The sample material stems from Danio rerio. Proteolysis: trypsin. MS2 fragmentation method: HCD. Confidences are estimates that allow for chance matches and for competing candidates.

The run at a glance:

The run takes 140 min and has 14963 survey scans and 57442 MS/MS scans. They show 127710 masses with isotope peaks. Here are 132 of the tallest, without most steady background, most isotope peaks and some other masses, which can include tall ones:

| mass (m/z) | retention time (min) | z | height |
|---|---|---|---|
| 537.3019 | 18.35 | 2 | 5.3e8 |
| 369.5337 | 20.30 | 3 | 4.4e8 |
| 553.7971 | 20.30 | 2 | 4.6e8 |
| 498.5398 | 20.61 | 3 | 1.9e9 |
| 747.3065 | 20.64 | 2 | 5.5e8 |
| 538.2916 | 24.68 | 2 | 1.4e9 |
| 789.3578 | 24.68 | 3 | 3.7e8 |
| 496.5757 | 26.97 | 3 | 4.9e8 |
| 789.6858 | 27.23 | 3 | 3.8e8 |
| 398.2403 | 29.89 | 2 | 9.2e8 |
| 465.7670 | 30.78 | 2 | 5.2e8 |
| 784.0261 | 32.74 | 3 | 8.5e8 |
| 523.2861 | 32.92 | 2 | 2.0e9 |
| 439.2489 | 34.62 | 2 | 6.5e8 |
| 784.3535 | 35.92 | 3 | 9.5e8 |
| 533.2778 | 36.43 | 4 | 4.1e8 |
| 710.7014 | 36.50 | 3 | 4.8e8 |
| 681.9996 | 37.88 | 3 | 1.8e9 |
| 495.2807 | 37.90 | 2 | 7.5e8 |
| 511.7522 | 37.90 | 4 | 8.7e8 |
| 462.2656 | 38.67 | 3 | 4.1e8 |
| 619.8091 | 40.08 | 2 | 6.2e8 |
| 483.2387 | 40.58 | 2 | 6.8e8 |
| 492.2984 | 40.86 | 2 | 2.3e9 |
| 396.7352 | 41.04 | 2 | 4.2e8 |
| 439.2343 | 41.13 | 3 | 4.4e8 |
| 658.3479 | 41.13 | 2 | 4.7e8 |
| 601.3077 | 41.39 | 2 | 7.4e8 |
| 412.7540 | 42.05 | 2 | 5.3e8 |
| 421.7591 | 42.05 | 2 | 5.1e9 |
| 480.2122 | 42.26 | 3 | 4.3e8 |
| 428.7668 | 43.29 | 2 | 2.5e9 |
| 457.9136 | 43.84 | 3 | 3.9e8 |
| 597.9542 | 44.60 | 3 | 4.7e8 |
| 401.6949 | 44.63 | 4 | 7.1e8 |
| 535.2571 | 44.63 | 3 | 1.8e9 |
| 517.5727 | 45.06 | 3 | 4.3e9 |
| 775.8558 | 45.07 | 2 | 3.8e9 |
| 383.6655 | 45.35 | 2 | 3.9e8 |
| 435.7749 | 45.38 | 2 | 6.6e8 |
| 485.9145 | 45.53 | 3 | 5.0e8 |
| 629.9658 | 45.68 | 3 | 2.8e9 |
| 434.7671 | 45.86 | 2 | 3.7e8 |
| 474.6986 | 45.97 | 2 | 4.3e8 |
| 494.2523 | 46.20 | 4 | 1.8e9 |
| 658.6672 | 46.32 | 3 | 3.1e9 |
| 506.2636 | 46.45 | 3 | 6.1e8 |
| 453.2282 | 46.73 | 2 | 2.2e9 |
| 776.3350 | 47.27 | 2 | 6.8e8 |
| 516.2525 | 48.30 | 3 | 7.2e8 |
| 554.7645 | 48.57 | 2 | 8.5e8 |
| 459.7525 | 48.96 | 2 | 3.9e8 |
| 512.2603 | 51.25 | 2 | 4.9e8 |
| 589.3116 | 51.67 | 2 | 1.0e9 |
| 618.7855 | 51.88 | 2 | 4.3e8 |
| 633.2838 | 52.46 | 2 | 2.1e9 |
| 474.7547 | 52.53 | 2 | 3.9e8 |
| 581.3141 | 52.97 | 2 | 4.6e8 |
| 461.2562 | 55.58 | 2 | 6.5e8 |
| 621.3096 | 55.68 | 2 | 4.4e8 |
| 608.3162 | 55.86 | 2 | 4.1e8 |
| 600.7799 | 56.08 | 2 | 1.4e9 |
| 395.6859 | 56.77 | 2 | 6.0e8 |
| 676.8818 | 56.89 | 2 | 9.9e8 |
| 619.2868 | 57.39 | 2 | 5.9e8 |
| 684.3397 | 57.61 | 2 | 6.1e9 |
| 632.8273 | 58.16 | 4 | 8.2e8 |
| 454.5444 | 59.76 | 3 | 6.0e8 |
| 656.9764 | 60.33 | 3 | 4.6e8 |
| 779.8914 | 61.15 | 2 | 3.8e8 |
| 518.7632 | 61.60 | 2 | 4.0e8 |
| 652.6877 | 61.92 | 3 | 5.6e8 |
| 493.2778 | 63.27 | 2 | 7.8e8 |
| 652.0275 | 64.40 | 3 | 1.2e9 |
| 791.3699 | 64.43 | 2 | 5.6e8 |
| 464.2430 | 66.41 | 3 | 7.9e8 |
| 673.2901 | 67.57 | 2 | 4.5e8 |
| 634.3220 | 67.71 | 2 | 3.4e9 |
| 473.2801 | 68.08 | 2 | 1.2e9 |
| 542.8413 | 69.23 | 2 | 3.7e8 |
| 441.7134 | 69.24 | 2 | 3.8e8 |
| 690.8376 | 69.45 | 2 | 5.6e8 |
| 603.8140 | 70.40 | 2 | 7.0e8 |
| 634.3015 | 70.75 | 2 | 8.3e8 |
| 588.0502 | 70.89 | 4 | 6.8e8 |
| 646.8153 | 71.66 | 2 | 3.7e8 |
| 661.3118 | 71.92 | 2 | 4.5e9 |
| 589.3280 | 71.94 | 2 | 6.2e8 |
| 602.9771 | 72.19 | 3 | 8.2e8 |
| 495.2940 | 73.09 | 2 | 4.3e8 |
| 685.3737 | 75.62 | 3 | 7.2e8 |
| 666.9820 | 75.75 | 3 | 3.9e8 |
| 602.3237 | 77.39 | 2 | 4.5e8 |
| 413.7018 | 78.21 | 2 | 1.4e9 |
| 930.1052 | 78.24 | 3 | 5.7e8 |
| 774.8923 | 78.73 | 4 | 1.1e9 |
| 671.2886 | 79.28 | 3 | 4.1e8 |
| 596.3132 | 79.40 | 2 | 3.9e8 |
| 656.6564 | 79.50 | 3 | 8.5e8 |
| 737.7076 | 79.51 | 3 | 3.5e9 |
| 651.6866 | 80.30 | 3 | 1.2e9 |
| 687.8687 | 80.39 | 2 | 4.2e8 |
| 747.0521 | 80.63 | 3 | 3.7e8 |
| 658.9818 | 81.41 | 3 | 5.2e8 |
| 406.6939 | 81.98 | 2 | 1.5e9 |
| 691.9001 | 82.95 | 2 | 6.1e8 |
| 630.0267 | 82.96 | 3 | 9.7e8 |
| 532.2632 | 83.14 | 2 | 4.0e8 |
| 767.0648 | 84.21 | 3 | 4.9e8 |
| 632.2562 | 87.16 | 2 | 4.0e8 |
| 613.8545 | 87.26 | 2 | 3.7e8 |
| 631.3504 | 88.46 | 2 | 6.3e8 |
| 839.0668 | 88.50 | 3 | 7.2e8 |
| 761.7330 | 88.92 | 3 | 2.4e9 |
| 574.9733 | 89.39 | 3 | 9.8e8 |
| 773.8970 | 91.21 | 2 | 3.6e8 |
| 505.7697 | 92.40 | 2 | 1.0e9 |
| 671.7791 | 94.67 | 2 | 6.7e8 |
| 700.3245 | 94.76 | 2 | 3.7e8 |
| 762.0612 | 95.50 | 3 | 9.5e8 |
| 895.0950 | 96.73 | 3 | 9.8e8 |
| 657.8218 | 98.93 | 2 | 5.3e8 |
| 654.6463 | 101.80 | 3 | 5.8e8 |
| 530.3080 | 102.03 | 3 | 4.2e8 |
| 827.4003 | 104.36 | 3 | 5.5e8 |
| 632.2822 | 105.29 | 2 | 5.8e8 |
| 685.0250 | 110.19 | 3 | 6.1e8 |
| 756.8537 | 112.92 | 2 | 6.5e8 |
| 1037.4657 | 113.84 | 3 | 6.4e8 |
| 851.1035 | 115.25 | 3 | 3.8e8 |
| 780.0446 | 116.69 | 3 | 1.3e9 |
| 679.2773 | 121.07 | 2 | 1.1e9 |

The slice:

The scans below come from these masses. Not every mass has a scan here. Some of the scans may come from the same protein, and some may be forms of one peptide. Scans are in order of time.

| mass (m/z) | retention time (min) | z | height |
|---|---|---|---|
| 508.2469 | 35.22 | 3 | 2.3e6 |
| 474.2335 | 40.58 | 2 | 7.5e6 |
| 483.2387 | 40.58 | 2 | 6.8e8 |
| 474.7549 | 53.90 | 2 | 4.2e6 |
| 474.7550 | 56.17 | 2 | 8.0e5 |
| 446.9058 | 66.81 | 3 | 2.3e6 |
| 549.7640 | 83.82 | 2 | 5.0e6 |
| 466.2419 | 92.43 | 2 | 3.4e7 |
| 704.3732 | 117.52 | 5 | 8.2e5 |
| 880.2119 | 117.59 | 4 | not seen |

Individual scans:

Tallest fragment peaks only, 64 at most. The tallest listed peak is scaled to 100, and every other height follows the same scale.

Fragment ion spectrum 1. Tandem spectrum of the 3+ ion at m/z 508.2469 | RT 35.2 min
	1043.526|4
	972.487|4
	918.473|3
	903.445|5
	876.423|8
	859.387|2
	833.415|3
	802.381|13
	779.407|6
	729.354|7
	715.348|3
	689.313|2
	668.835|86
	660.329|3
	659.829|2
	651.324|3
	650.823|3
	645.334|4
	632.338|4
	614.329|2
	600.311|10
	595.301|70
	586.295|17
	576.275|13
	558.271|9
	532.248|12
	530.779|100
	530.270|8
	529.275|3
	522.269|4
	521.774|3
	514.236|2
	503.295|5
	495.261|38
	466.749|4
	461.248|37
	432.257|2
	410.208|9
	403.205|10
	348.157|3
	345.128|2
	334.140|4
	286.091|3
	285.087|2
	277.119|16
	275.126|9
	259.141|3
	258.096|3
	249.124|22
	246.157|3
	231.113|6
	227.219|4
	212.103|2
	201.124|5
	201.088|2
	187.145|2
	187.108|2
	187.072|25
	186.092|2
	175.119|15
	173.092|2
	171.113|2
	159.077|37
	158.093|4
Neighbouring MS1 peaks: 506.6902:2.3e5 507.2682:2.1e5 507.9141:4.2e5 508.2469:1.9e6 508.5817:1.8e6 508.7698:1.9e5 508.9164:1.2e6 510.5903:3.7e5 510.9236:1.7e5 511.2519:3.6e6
Explained peaks: {"175.119": "y1 +R", "461.248": "y4 +GQT", "576.275": "y5 +N[+0.9840]", "410.208": "y7²⁺ +SR", "466.749": "y8²⁺ +I", "495.261": "y9²⁺ +G", "530.779": "y10²⁺ +A", "595.301": "y11²⁺ +E", "668.835": "y12²⁺ +F", "187.072": "b2 +GE", "334.140": "b3 +F", "158.093": "y1-NH3", "259.141": "y2-NH3", "715.348": "y6-NH3", "802.381": "y7-NH3", "972.487": "y9-NH3", "1043.526": "y10-NH3", "521.774": "y10-H2O²⁺", "522.269": "y10-NH3²⁺", "586.295": "y11-H2O²⁺", "659.829": "y12-H2O²⁺", "159.077": "a2", "171.113": "int. GI", "173.092": "int. EA-CO", "201.088": "int. EA", "201.124": "int. IS", "249.124": "int. EF-CO", "277.119": "int. EF", "348.157": "int. FEA", "660.329": "y12-H2O²⁺ 13C"}
Best hit: GEFEAGISRN[+0.9840]GQTR
Reliability: 98%

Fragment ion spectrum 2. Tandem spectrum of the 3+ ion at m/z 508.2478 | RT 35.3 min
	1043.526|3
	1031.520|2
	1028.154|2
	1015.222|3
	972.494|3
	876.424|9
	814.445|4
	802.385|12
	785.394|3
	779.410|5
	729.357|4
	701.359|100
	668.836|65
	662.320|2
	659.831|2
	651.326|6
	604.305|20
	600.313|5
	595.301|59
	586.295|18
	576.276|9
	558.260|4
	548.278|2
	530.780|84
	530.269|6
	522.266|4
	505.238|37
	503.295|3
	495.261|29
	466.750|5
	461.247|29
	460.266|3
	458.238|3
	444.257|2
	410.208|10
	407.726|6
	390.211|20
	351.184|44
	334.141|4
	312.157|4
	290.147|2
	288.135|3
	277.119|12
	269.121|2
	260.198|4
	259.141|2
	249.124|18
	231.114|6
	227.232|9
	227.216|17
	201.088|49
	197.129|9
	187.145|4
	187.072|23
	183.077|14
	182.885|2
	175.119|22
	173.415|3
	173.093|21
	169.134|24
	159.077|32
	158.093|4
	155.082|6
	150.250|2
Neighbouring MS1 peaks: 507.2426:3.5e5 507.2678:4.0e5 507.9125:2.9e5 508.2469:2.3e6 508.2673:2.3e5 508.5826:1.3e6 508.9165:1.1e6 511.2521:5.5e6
Same precursor as scan 1 and at about the same time. Shared peaks include that scan's y4, y5, y7²⁺, y8²⁺, y9²⁺, y10²⁺, y11²⁺ and y12²⁺.
Explained peaks: {"175.119": "y1 +R", "461.247": "y4 +GQT", "576.276": "y5 +N[+0.9840]", "410.208": "y7²⁺ +SR", "466.750": "y8²⁺ +I", "495.261": "y9²⁺ +G", "530.780": "y10²⁺ +A", "595.301": "y11²⁺ +E", "668.836": "y12²⁺ +F", "187.072": "b2 +GE", "334.141": "b3 +F", "158.093": "y1-NH3", "259.141": "y2-NH3", "558.260": "y5-H2O", "802.385": "y7-NH3", "458.238": "y8-NH3²⁺", "972.494": "y9-NH3", "1043.526": "y10-NH3", "522.266": "y10-NH3²⁺", "586.295": "y11-H2O²⁺", "659.831": "y12-H2O²⁺", "159.077": "a2", "173.093": "int. EA-CO", "183.077": "int. EA-H2O", "201.088": "int. EA", "249.124": "int. EF-CO", "277.119": "int. EF"}
Best hit: GEFEAGISRN[+0.9840]GQTR
Reliability: 98%

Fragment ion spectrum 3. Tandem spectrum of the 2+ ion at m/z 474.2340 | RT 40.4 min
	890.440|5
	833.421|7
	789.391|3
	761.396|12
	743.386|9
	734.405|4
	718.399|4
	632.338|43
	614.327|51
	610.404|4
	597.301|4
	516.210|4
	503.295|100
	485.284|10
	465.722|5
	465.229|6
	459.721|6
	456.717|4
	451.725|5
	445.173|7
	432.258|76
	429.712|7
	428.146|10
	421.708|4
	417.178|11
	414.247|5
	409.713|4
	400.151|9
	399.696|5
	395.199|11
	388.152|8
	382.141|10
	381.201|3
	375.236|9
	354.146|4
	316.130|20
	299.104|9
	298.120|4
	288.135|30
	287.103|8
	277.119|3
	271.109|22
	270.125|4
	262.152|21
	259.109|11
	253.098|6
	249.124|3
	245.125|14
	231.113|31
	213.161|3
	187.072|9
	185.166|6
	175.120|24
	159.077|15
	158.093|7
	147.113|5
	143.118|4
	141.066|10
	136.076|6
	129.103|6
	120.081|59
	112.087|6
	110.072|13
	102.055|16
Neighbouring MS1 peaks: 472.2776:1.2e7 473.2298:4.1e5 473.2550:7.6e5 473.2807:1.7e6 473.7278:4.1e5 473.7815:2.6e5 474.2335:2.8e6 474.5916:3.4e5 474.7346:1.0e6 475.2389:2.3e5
Explained peaks: {"175.120": "y1 +R", "262.152": "y2 +S", "375.236": "y3 +I", "432.258": "y4 +G", "503.295": "y5 +A", "614.327": "y6 +E[-18.0106]", "761.396": "y7 +F", "381.201": "y7²⁺", "890.440": "y8 +E", "187.072": "b2 +GE", "445.173": "b4 +FE[-18.0106]", "516.210": "b5 +A", "158.093": "y1-NH3", "245.125": "y2-NH3", "414.247": "y4-H2O", "485.284": "y5-H2O", "597.301": "y6-NH3", "743.386": "y7-H2O", "316.130": "b3-H2O", "159.077": "a2", "417.178": "a4", "465.229": "precursor-H2O²⁺", "465.722": "precursor-NH3²⁺", "231.113": "int. FE[-18.0106]-CO", "249.124": "int. EF-CO", "259.109": "int. FE[-18.0106]", "277.119": "int. EF", "388.152": "int. EFE[-18.0106]", "102.055": "imm E", "112.087": "imm R-NH3", "120.081": "imm F"}
Best hit: GEFE[-18.0106]AGISR
Reliability: 50%
Other contenders: another sequence or form (confidence 50%)

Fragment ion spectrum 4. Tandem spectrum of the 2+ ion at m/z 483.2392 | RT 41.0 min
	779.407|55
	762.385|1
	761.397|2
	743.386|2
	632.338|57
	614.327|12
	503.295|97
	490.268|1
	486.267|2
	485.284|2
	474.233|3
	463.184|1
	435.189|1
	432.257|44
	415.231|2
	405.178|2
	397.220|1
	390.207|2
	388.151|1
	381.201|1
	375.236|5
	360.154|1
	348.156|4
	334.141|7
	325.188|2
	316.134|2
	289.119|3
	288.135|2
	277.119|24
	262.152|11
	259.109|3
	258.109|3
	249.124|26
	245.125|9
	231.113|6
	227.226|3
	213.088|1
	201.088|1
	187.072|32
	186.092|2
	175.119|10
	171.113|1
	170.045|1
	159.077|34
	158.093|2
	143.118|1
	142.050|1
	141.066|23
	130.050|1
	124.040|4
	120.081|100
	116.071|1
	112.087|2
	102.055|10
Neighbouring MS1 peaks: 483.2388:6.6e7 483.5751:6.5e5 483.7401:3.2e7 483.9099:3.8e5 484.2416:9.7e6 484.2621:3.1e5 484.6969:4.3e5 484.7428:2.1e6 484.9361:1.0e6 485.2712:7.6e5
Relative to scan 1, this peptide measures about 557.26 Da lighter. Shared peaks include that scan's b2, b3 and y1. Moved by the same mass, divided by the ion's charge: scan 1's y12²⁺ to 390.207 (y7²⁺ here).
Explained peaks: {"175.119": "y1 +R", "262.152": "y2 +S", "375.236": "y3 +I", "432.257": "y4 +G", "503.295": "y5 +A", "632.338": "y6 +E", "779.407": "y7 +F", "390.207": "y7²⁺", "187.072": "b2 +GE", "334.141": "b3 +F", "463.184": "b4 +E", "158.093": "y1-NH3", "245.125": "y2-NH3", "415.231": "y4-NH3", "485.284": "y5-H2O", "486.267": "y5-NH3", "614.327": "y6-H2O", "761.397": "y7-H2O", "762.385": "y7-NH3", "381.201": "y7-H2O²⁺", "316.134": "b3-H2O", "159.077": "a2", "435.189": "a4", "474.233": "precursor-H2O²⁺", "143.118": "int. GI-CO", "171.113": "int. GI", "201.088": "int. EA", "249.124": "int. EF-CO", "258.109": "int. EAG", "259.109": "int. EF-H2O", "277.119": "int. EF", "348.156": "int. FEA", "405.178": "int. FEAG", "102.055": "imm E", "112.087": "imm R-NH3", "120.081": "imm F"}
Best hit: GEFEAGISR
Reliability: 99%

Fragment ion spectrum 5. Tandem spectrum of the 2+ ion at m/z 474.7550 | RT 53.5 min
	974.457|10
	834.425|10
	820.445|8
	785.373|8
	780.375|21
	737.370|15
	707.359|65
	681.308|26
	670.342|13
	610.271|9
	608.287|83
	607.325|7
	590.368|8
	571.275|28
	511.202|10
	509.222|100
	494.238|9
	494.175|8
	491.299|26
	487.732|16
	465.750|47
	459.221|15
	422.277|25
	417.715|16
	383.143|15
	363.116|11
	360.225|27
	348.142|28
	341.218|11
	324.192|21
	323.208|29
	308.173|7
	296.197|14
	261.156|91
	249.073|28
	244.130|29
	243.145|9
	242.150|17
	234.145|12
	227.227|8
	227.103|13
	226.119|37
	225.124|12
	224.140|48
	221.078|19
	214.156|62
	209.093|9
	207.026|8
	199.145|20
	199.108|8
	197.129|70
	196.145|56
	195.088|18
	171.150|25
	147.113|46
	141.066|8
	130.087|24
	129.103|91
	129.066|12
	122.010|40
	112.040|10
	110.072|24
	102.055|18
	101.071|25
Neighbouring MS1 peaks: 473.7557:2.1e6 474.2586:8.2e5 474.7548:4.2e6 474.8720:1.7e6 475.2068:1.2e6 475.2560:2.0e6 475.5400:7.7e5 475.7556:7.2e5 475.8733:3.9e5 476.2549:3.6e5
Explained peaks: {"147.113": "y1 +K", "261.156": "y2 +N", "360.225": "y3 +V", "509.222": "y4 +C[+45.9877]", "608.287": "y5 +V", "707.359": "y6 +V", "820.445": "y7 +L", "242.150": "b2 +QL", "341.218": "b3 +V", "129.103": "y1-H2O", "130.087": "y1-NH3", "243.145": "y2-H2O", "244.130": "y2-NH3", "224.140": "b2-H2O", "225.124": "b2-NH3", "323.208": "b3-H2O", "324.192": "b3-NH3", "422.277": "b4-H2O", "571.275": "b5-H2O", "670.342": "b6-H2O", "785.373": "b7-NH3", "101.071": "a1", "214.156": "a2", "465.750": "precursor-H2O²⁺", "171.150": "int. VV-CO", "199.145": "int. VV", "221.078": "int. VC[+45.9877]-CO", "249.073": "int. VC[+45.9877]", "348.142": "int. VVC[+45.9877]", "363.116": "int. C[+45.9877]VN"}
Best hit: QLVVC[+45.9877]VNK
Reliability: 90%

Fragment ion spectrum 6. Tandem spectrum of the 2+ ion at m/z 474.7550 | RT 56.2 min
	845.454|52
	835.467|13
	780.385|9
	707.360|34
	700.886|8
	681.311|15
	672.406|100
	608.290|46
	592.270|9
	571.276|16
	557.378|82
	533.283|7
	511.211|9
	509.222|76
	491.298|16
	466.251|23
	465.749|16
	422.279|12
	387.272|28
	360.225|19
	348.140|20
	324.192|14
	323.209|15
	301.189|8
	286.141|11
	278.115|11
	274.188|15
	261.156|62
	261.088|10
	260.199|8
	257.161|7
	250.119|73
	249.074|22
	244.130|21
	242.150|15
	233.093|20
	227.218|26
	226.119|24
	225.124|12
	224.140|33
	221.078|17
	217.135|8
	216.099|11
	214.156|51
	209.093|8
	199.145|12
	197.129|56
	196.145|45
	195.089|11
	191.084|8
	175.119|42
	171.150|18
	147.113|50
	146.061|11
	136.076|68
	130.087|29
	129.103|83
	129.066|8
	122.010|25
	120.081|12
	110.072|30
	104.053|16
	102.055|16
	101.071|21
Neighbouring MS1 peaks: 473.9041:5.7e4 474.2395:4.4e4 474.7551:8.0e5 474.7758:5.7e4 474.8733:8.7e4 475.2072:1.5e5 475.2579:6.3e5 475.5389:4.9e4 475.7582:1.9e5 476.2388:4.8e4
The same precursor as scan 5, but 3 min later. The peaks in common include that scan's b2, y1, y2, y3, y4, y5 and y6.
Explained peaks: {"147.113": "y1 +K", "261.156": "y2 +N", "360.225": "y3 +V", "509.222": "y4 +C[+45.9877]", "608.290": "y5 +V", "707.360": "y6 +V", "242.150": "b2 +QL", "129.103": "y1-H2O", "130.087": "y1-NH3", "244.130": "y2-NH3", "224.140": "b2-H2O", "225.124": "b2-NH3", "323.209": "b3-H2O", "324.192": "b3-NH3", "422.279": "b4-H2O", "571.276": "b5-H2O", "101.071": "a1", "214.156": "a2", "465.749": "precursor-H2O²⁺", "348.140": "int. VVC[+45.9877]"}
Best hit: QLVVC[+45.9877]VNK
Reliability: 90%

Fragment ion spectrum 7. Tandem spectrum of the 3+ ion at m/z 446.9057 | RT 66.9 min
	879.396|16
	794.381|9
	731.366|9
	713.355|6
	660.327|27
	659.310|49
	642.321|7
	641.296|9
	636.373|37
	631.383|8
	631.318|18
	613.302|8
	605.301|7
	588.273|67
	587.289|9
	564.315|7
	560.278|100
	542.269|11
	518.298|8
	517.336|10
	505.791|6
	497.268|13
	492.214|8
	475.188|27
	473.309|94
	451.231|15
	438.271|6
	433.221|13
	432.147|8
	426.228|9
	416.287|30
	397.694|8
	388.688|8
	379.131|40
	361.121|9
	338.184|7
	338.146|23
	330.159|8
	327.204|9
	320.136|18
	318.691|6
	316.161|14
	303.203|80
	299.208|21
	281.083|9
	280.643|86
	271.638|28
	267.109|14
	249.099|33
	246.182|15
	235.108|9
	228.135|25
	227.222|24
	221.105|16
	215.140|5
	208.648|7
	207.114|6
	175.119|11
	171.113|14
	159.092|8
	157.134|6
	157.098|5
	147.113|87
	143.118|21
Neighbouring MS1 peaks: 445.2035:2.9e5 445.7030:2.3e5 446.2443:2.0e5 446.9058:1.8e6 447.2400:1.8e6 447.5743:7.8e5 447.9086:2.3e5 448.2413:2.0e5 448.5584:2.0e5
Explained peaks: nothing assigned
Best hit: unknown

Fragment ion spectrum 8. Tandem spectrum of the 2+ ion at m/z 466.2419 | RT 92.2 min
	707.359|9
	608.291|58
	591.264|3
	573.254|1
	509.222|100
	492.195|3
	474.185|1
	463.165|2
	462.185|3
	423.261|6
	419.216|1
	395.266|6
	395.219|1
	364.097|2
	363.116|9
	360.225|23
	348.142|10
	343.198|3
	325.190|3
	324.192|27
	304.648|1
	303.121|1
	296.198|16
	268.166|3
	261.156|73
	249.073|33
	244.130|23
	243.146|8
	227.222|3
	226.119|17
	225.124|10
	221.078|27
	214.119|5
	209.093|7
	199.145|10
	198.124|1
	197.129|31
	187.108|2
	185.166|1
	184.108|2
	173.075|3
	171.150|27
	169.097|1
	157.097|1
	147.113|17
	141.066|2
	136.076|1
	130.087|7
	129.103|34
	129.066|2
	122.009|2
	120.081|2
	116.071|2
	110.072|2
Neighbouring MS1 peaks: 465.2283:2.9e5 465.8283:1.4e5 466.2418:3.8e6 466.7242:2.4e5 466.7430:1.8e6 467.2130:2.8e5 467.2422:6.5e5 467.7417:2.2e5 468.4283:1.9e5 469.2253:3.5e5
Against scan 5, this peptide measures about 17.03 Da lighter. The peaks in common include that scan's y1, y2, y3, y4, y5 and y6. Moved by the same mass: that scan's b2 to 225.124, b3 to 324.192.
Explained peaks: {"147.113": "y1 +K", "261.156": "y2 +N", "360.225": "y3 +V", "509.222": "y4 +C[+45.9877]", "608.291": "y5 +V", "304.648": "y5²⁺", "707.359": "y6 +V", "225.124": "b2 +[-17.0265]-QL", "324.192": "b3 +V", "423.261": "b4 +V", "129.103": "y1-H2O", "130.087": "y1-NH3", "243.146": "y2-H2O", "244.130": "y2-NH3", "343.198": "y3-NH3", "492.195": "y4-NH3", "591.264": "y5-NH3", "197.129": "a2", "296.198": "a3", "395.266": "a4", "171.150": "int. VV-CO", "199.145": "int. VV", "214.119": "int. VN", "221.078": "int. VC[+45.9877]-CO", "249.073": "int. VC[+45.9877]", "348.142": "int. VVC[+45.9877]", "363.116": "int. C[+45.9877]VN", "462.185": "int. VC[+45.9877]VN"}
Best hit: [-17.0265]-QLVVC[+45.9877]VNK
Reliability: 90%

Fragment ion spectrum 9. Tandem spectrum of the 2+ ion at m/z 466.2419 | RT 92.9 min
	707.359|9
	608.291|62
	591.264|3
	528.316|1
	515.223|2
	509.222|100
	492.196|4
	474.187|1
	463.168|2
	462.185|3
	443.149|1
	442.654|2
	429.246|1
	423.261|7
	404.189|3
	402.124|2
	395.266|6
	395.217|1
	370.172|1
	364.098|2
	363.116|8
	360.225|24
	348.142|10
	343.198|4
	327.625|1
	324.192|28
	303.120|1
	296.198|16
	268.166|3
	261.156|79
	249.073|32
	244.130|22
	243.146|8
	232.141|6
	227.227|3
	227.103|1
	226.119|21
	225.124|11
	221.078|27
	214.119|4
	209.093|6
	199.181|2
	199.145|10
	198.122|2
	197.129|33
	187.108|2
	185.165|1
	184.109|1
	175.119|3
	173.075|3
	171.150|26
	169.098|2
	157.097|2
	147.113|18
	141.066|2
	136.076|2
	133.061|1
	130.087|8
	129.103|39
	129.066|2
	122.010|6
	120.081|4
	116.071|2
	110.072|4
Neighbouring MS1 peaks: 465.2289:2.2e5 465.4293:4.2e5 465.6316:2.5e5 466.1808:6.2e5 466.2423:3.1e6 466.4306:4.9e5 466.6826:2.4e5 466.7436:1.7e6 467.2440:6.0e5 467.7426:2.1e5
The same precursor as scan 8. The peaks in common include that scan's b3, b4, y1, y2, y3, y4, y5 and y6.
Explained peaks: {"147.113": "y1 +K", "261.156": "y2 +N", "360.225": "y3 +V", "509.222": "y4 +C[+45.9877]", "608.291": "y5 +V", "707.359": "y6 +V", "225.124": "b2 +[-17.0265]-QL", "324.192": "b3 +V", "423.261": "b4 +V", "129.103": "y1-H2O", "130.087": "y1-NH3", "243.146": "y2-H2O", "244.130": "y2-NH3", "343.198": "y3-NH3", "492.196": "y4-NH3", "591.264": "y5-NH3", "197.129": "a2", "296.198": "a3", "395.266": "a4", "171.150": "int. VV-CO", "199.145": "int. VV", "214.119": "int. VN", "221.078": "int. VC[+45.9877]-CO", "249.073": "int. VC[+45.9877]", "348.142": "int. VVC[+45.9877]", "363.116": "int. C[+45.9877]VN", "462.185": "int. VC[+45.9877]VN"}
Best hit: [-17.0265]-QLVVC[+45.9877]VNK
Reliability: 90%

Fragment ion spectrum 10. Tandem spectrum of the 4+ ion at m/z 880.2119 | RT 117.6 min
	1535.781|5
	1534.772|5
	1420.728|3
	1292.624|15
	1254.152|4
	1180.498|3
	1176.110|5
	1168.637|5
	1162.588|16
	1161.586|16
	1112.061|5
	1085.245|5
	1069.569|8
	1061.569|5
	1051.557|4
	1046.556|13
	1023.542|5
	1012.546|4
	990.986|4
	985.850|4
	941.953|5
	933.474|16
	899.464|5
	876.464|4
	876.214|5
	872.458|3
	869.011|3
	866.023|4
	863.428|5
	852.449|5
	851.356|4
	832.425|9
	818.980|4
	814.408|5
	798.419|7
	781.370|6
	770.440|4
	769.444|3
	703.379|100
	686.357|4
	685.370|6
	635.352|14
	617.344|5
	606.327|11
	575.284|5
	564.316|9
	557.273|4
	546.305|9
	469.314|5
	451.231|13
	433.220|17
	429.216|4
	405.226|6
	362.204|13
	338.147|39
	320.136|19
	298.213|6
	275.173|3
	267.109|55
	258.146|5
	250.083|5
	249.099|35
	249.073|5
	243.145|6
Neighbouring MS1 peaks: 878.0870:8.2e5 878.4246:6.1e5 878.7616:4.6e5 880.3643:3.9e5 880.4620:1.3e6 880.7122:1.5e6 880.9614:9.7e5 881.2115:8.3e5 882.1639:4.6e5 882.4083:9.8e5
Explained peaks: {"275.173": "y2 +QK", "362.204": "y3 +S", "606.327": "y5 +PF", "703.379": "y6 +P", "832.425": "y7 +E", "933.474": "y8 +T", "1046.556": "y9 +L", "1161.586": "y10 +D", "1292.624": "y11 +M", "1420.728": "y12 +K", "1534.772": "y13 +N", "990.986": "y17²⁺", "267.109": "b2 +EH", "338.147": "b3 +A", "451.231": "b4 +L", "564.316": "b5 +L", "635.352": "b6 +A", "798.419": "b7 +Y", "899.464": "b8 +T", "1012.546": "b9 +L", "1069.569": "b10 +G", "1168.637": "b11 +V", "769.444": "b14²⁺ +KQL", "818.980": "b15²⁺ +V", "258.146": "y2-NH3", "685.370": "y6-H2O", "686.357": "y6-NH3", "814.408": "y7-H2O", "249.099": "b2-H2O", "320.136": "b3-H2O", "433.220": "b4-H2O", "546.305": "b5-H2O", "617.344": "b6-H2O", "1051.557": "b10-H2O", "243.145": "int. NK", "249.073": "int. VC[+45.9877]", "298.213": "int. ALL", "429.216": "int. PPFS", "469.314": "int. VKQL", "557.273": "int. PPFSQ", "1162.588": "y10 13C", "1535.781": "y13 13C"}
Best hit: EHALLAYTLGVKQLVVC[+45.9877]VNKMDLTEPPFSQK
Reliability: 90%

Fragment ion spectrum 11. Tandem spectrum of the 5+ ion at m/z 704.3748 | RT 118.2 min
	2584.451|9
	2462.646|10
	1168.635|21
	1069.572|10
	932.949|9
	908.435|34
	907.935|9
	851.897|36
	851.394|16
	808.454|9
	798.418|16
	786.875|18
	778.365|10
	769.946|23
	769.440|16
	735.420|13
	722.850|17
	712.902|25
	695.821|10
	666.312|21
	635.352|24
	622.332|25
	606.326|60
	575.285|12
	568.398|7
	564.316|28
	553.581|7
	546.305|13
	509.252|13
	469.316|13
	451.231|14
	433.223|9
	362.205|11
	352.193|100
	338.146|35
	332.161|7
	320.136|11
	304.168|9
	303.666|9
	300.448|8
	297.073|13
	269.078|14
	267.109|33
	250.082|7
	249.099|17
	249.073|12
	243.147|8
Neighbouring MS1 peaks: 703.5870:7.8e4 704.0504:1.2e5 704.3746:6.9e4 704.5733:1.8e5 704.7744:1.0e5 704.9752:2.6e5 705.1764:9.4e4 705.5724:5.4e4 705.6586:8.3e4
The same neutral mass as scan 10, in a different charge state. Recurring here: scan 10's b5, b6, b7, b10, b11, b14²⁺, y3 and y5.
Explained peaks: {"362.205": "y3 +SQK", "606.326": "y5 +PF", "303.666": "y5²⁺", "352.193": "y6²⁺ +P", "267.109": "b2 +EH", "338.146": "b3 +A", "451.231": "b4 +L", "564.316": "b5 +L", "635.352": "b6 +A", "798.418": "b7 +Y", "1069.572": "b10 +TLG", "1168.635": "b11 +V", "712.902": "b13²⁺ +KQ", "769.440": "b14²⁺ +L", "249.099": "b2-H2O", "320.136": "b3-H2O", "433.223": "b4-H2O", "546.305": "b5-H2O", "243.147": "int. NK", "249.073": "int. VC[+45.9877]", "332.161": "int. PFS", "469.316": "int. VKQL", "769.946": "b14²⁺ 13C"}
Best hit: EHALLAYTLGVKQLVVC[+45.9877]VNKMDLTEPPFSQK
Reliability: 90%

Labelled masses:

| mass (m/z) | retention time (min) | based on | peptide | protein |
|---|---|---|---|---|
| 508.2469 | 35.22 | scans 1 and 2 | GEFEAGISRN[+0.9840]GQTR | eef1a1l3 |
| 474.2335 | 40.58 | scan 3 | GEFE[-18.0106]AGISR (only a guess) | eef1a1l3, if the peptide is right |
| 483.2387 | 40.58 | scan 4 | GEFEAGISR | eef1a1l3 |
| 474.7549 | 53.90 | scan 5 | QLVVC[+45.9877]VNK | eef1a1l3 |
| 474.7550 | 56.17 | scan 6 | QLVVC[+45.9877]VNK | eef1a1l3 |
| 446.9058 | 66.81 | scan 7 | unknown | - |
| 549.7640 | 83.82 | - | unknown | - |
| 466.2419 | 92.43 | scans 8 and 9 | [-17.0265]-QLVVC[+45.9877]VNK | eef1a1l3 |
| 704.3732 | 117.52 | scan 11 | EHALLAYTLGVKQLVVC[+45.9877]VNKMDLTEPPFSQK | eef1a1l3 |
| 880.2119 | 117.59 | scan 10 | EHALLAYTLGVKQLVVC[+45.9877]VNKMDLTEPPFSQK | eef1a1l3 |

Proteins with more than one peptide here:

- Scans 1, 2, 4, 5, 6, 8, 9, 10 and 11: 4 peptides of Elongation factor 1-alpha (eef1a1l3, Q7ZWA1). These scans cover residues 146-190 of its 483 residues. Scan 3 may belong here too.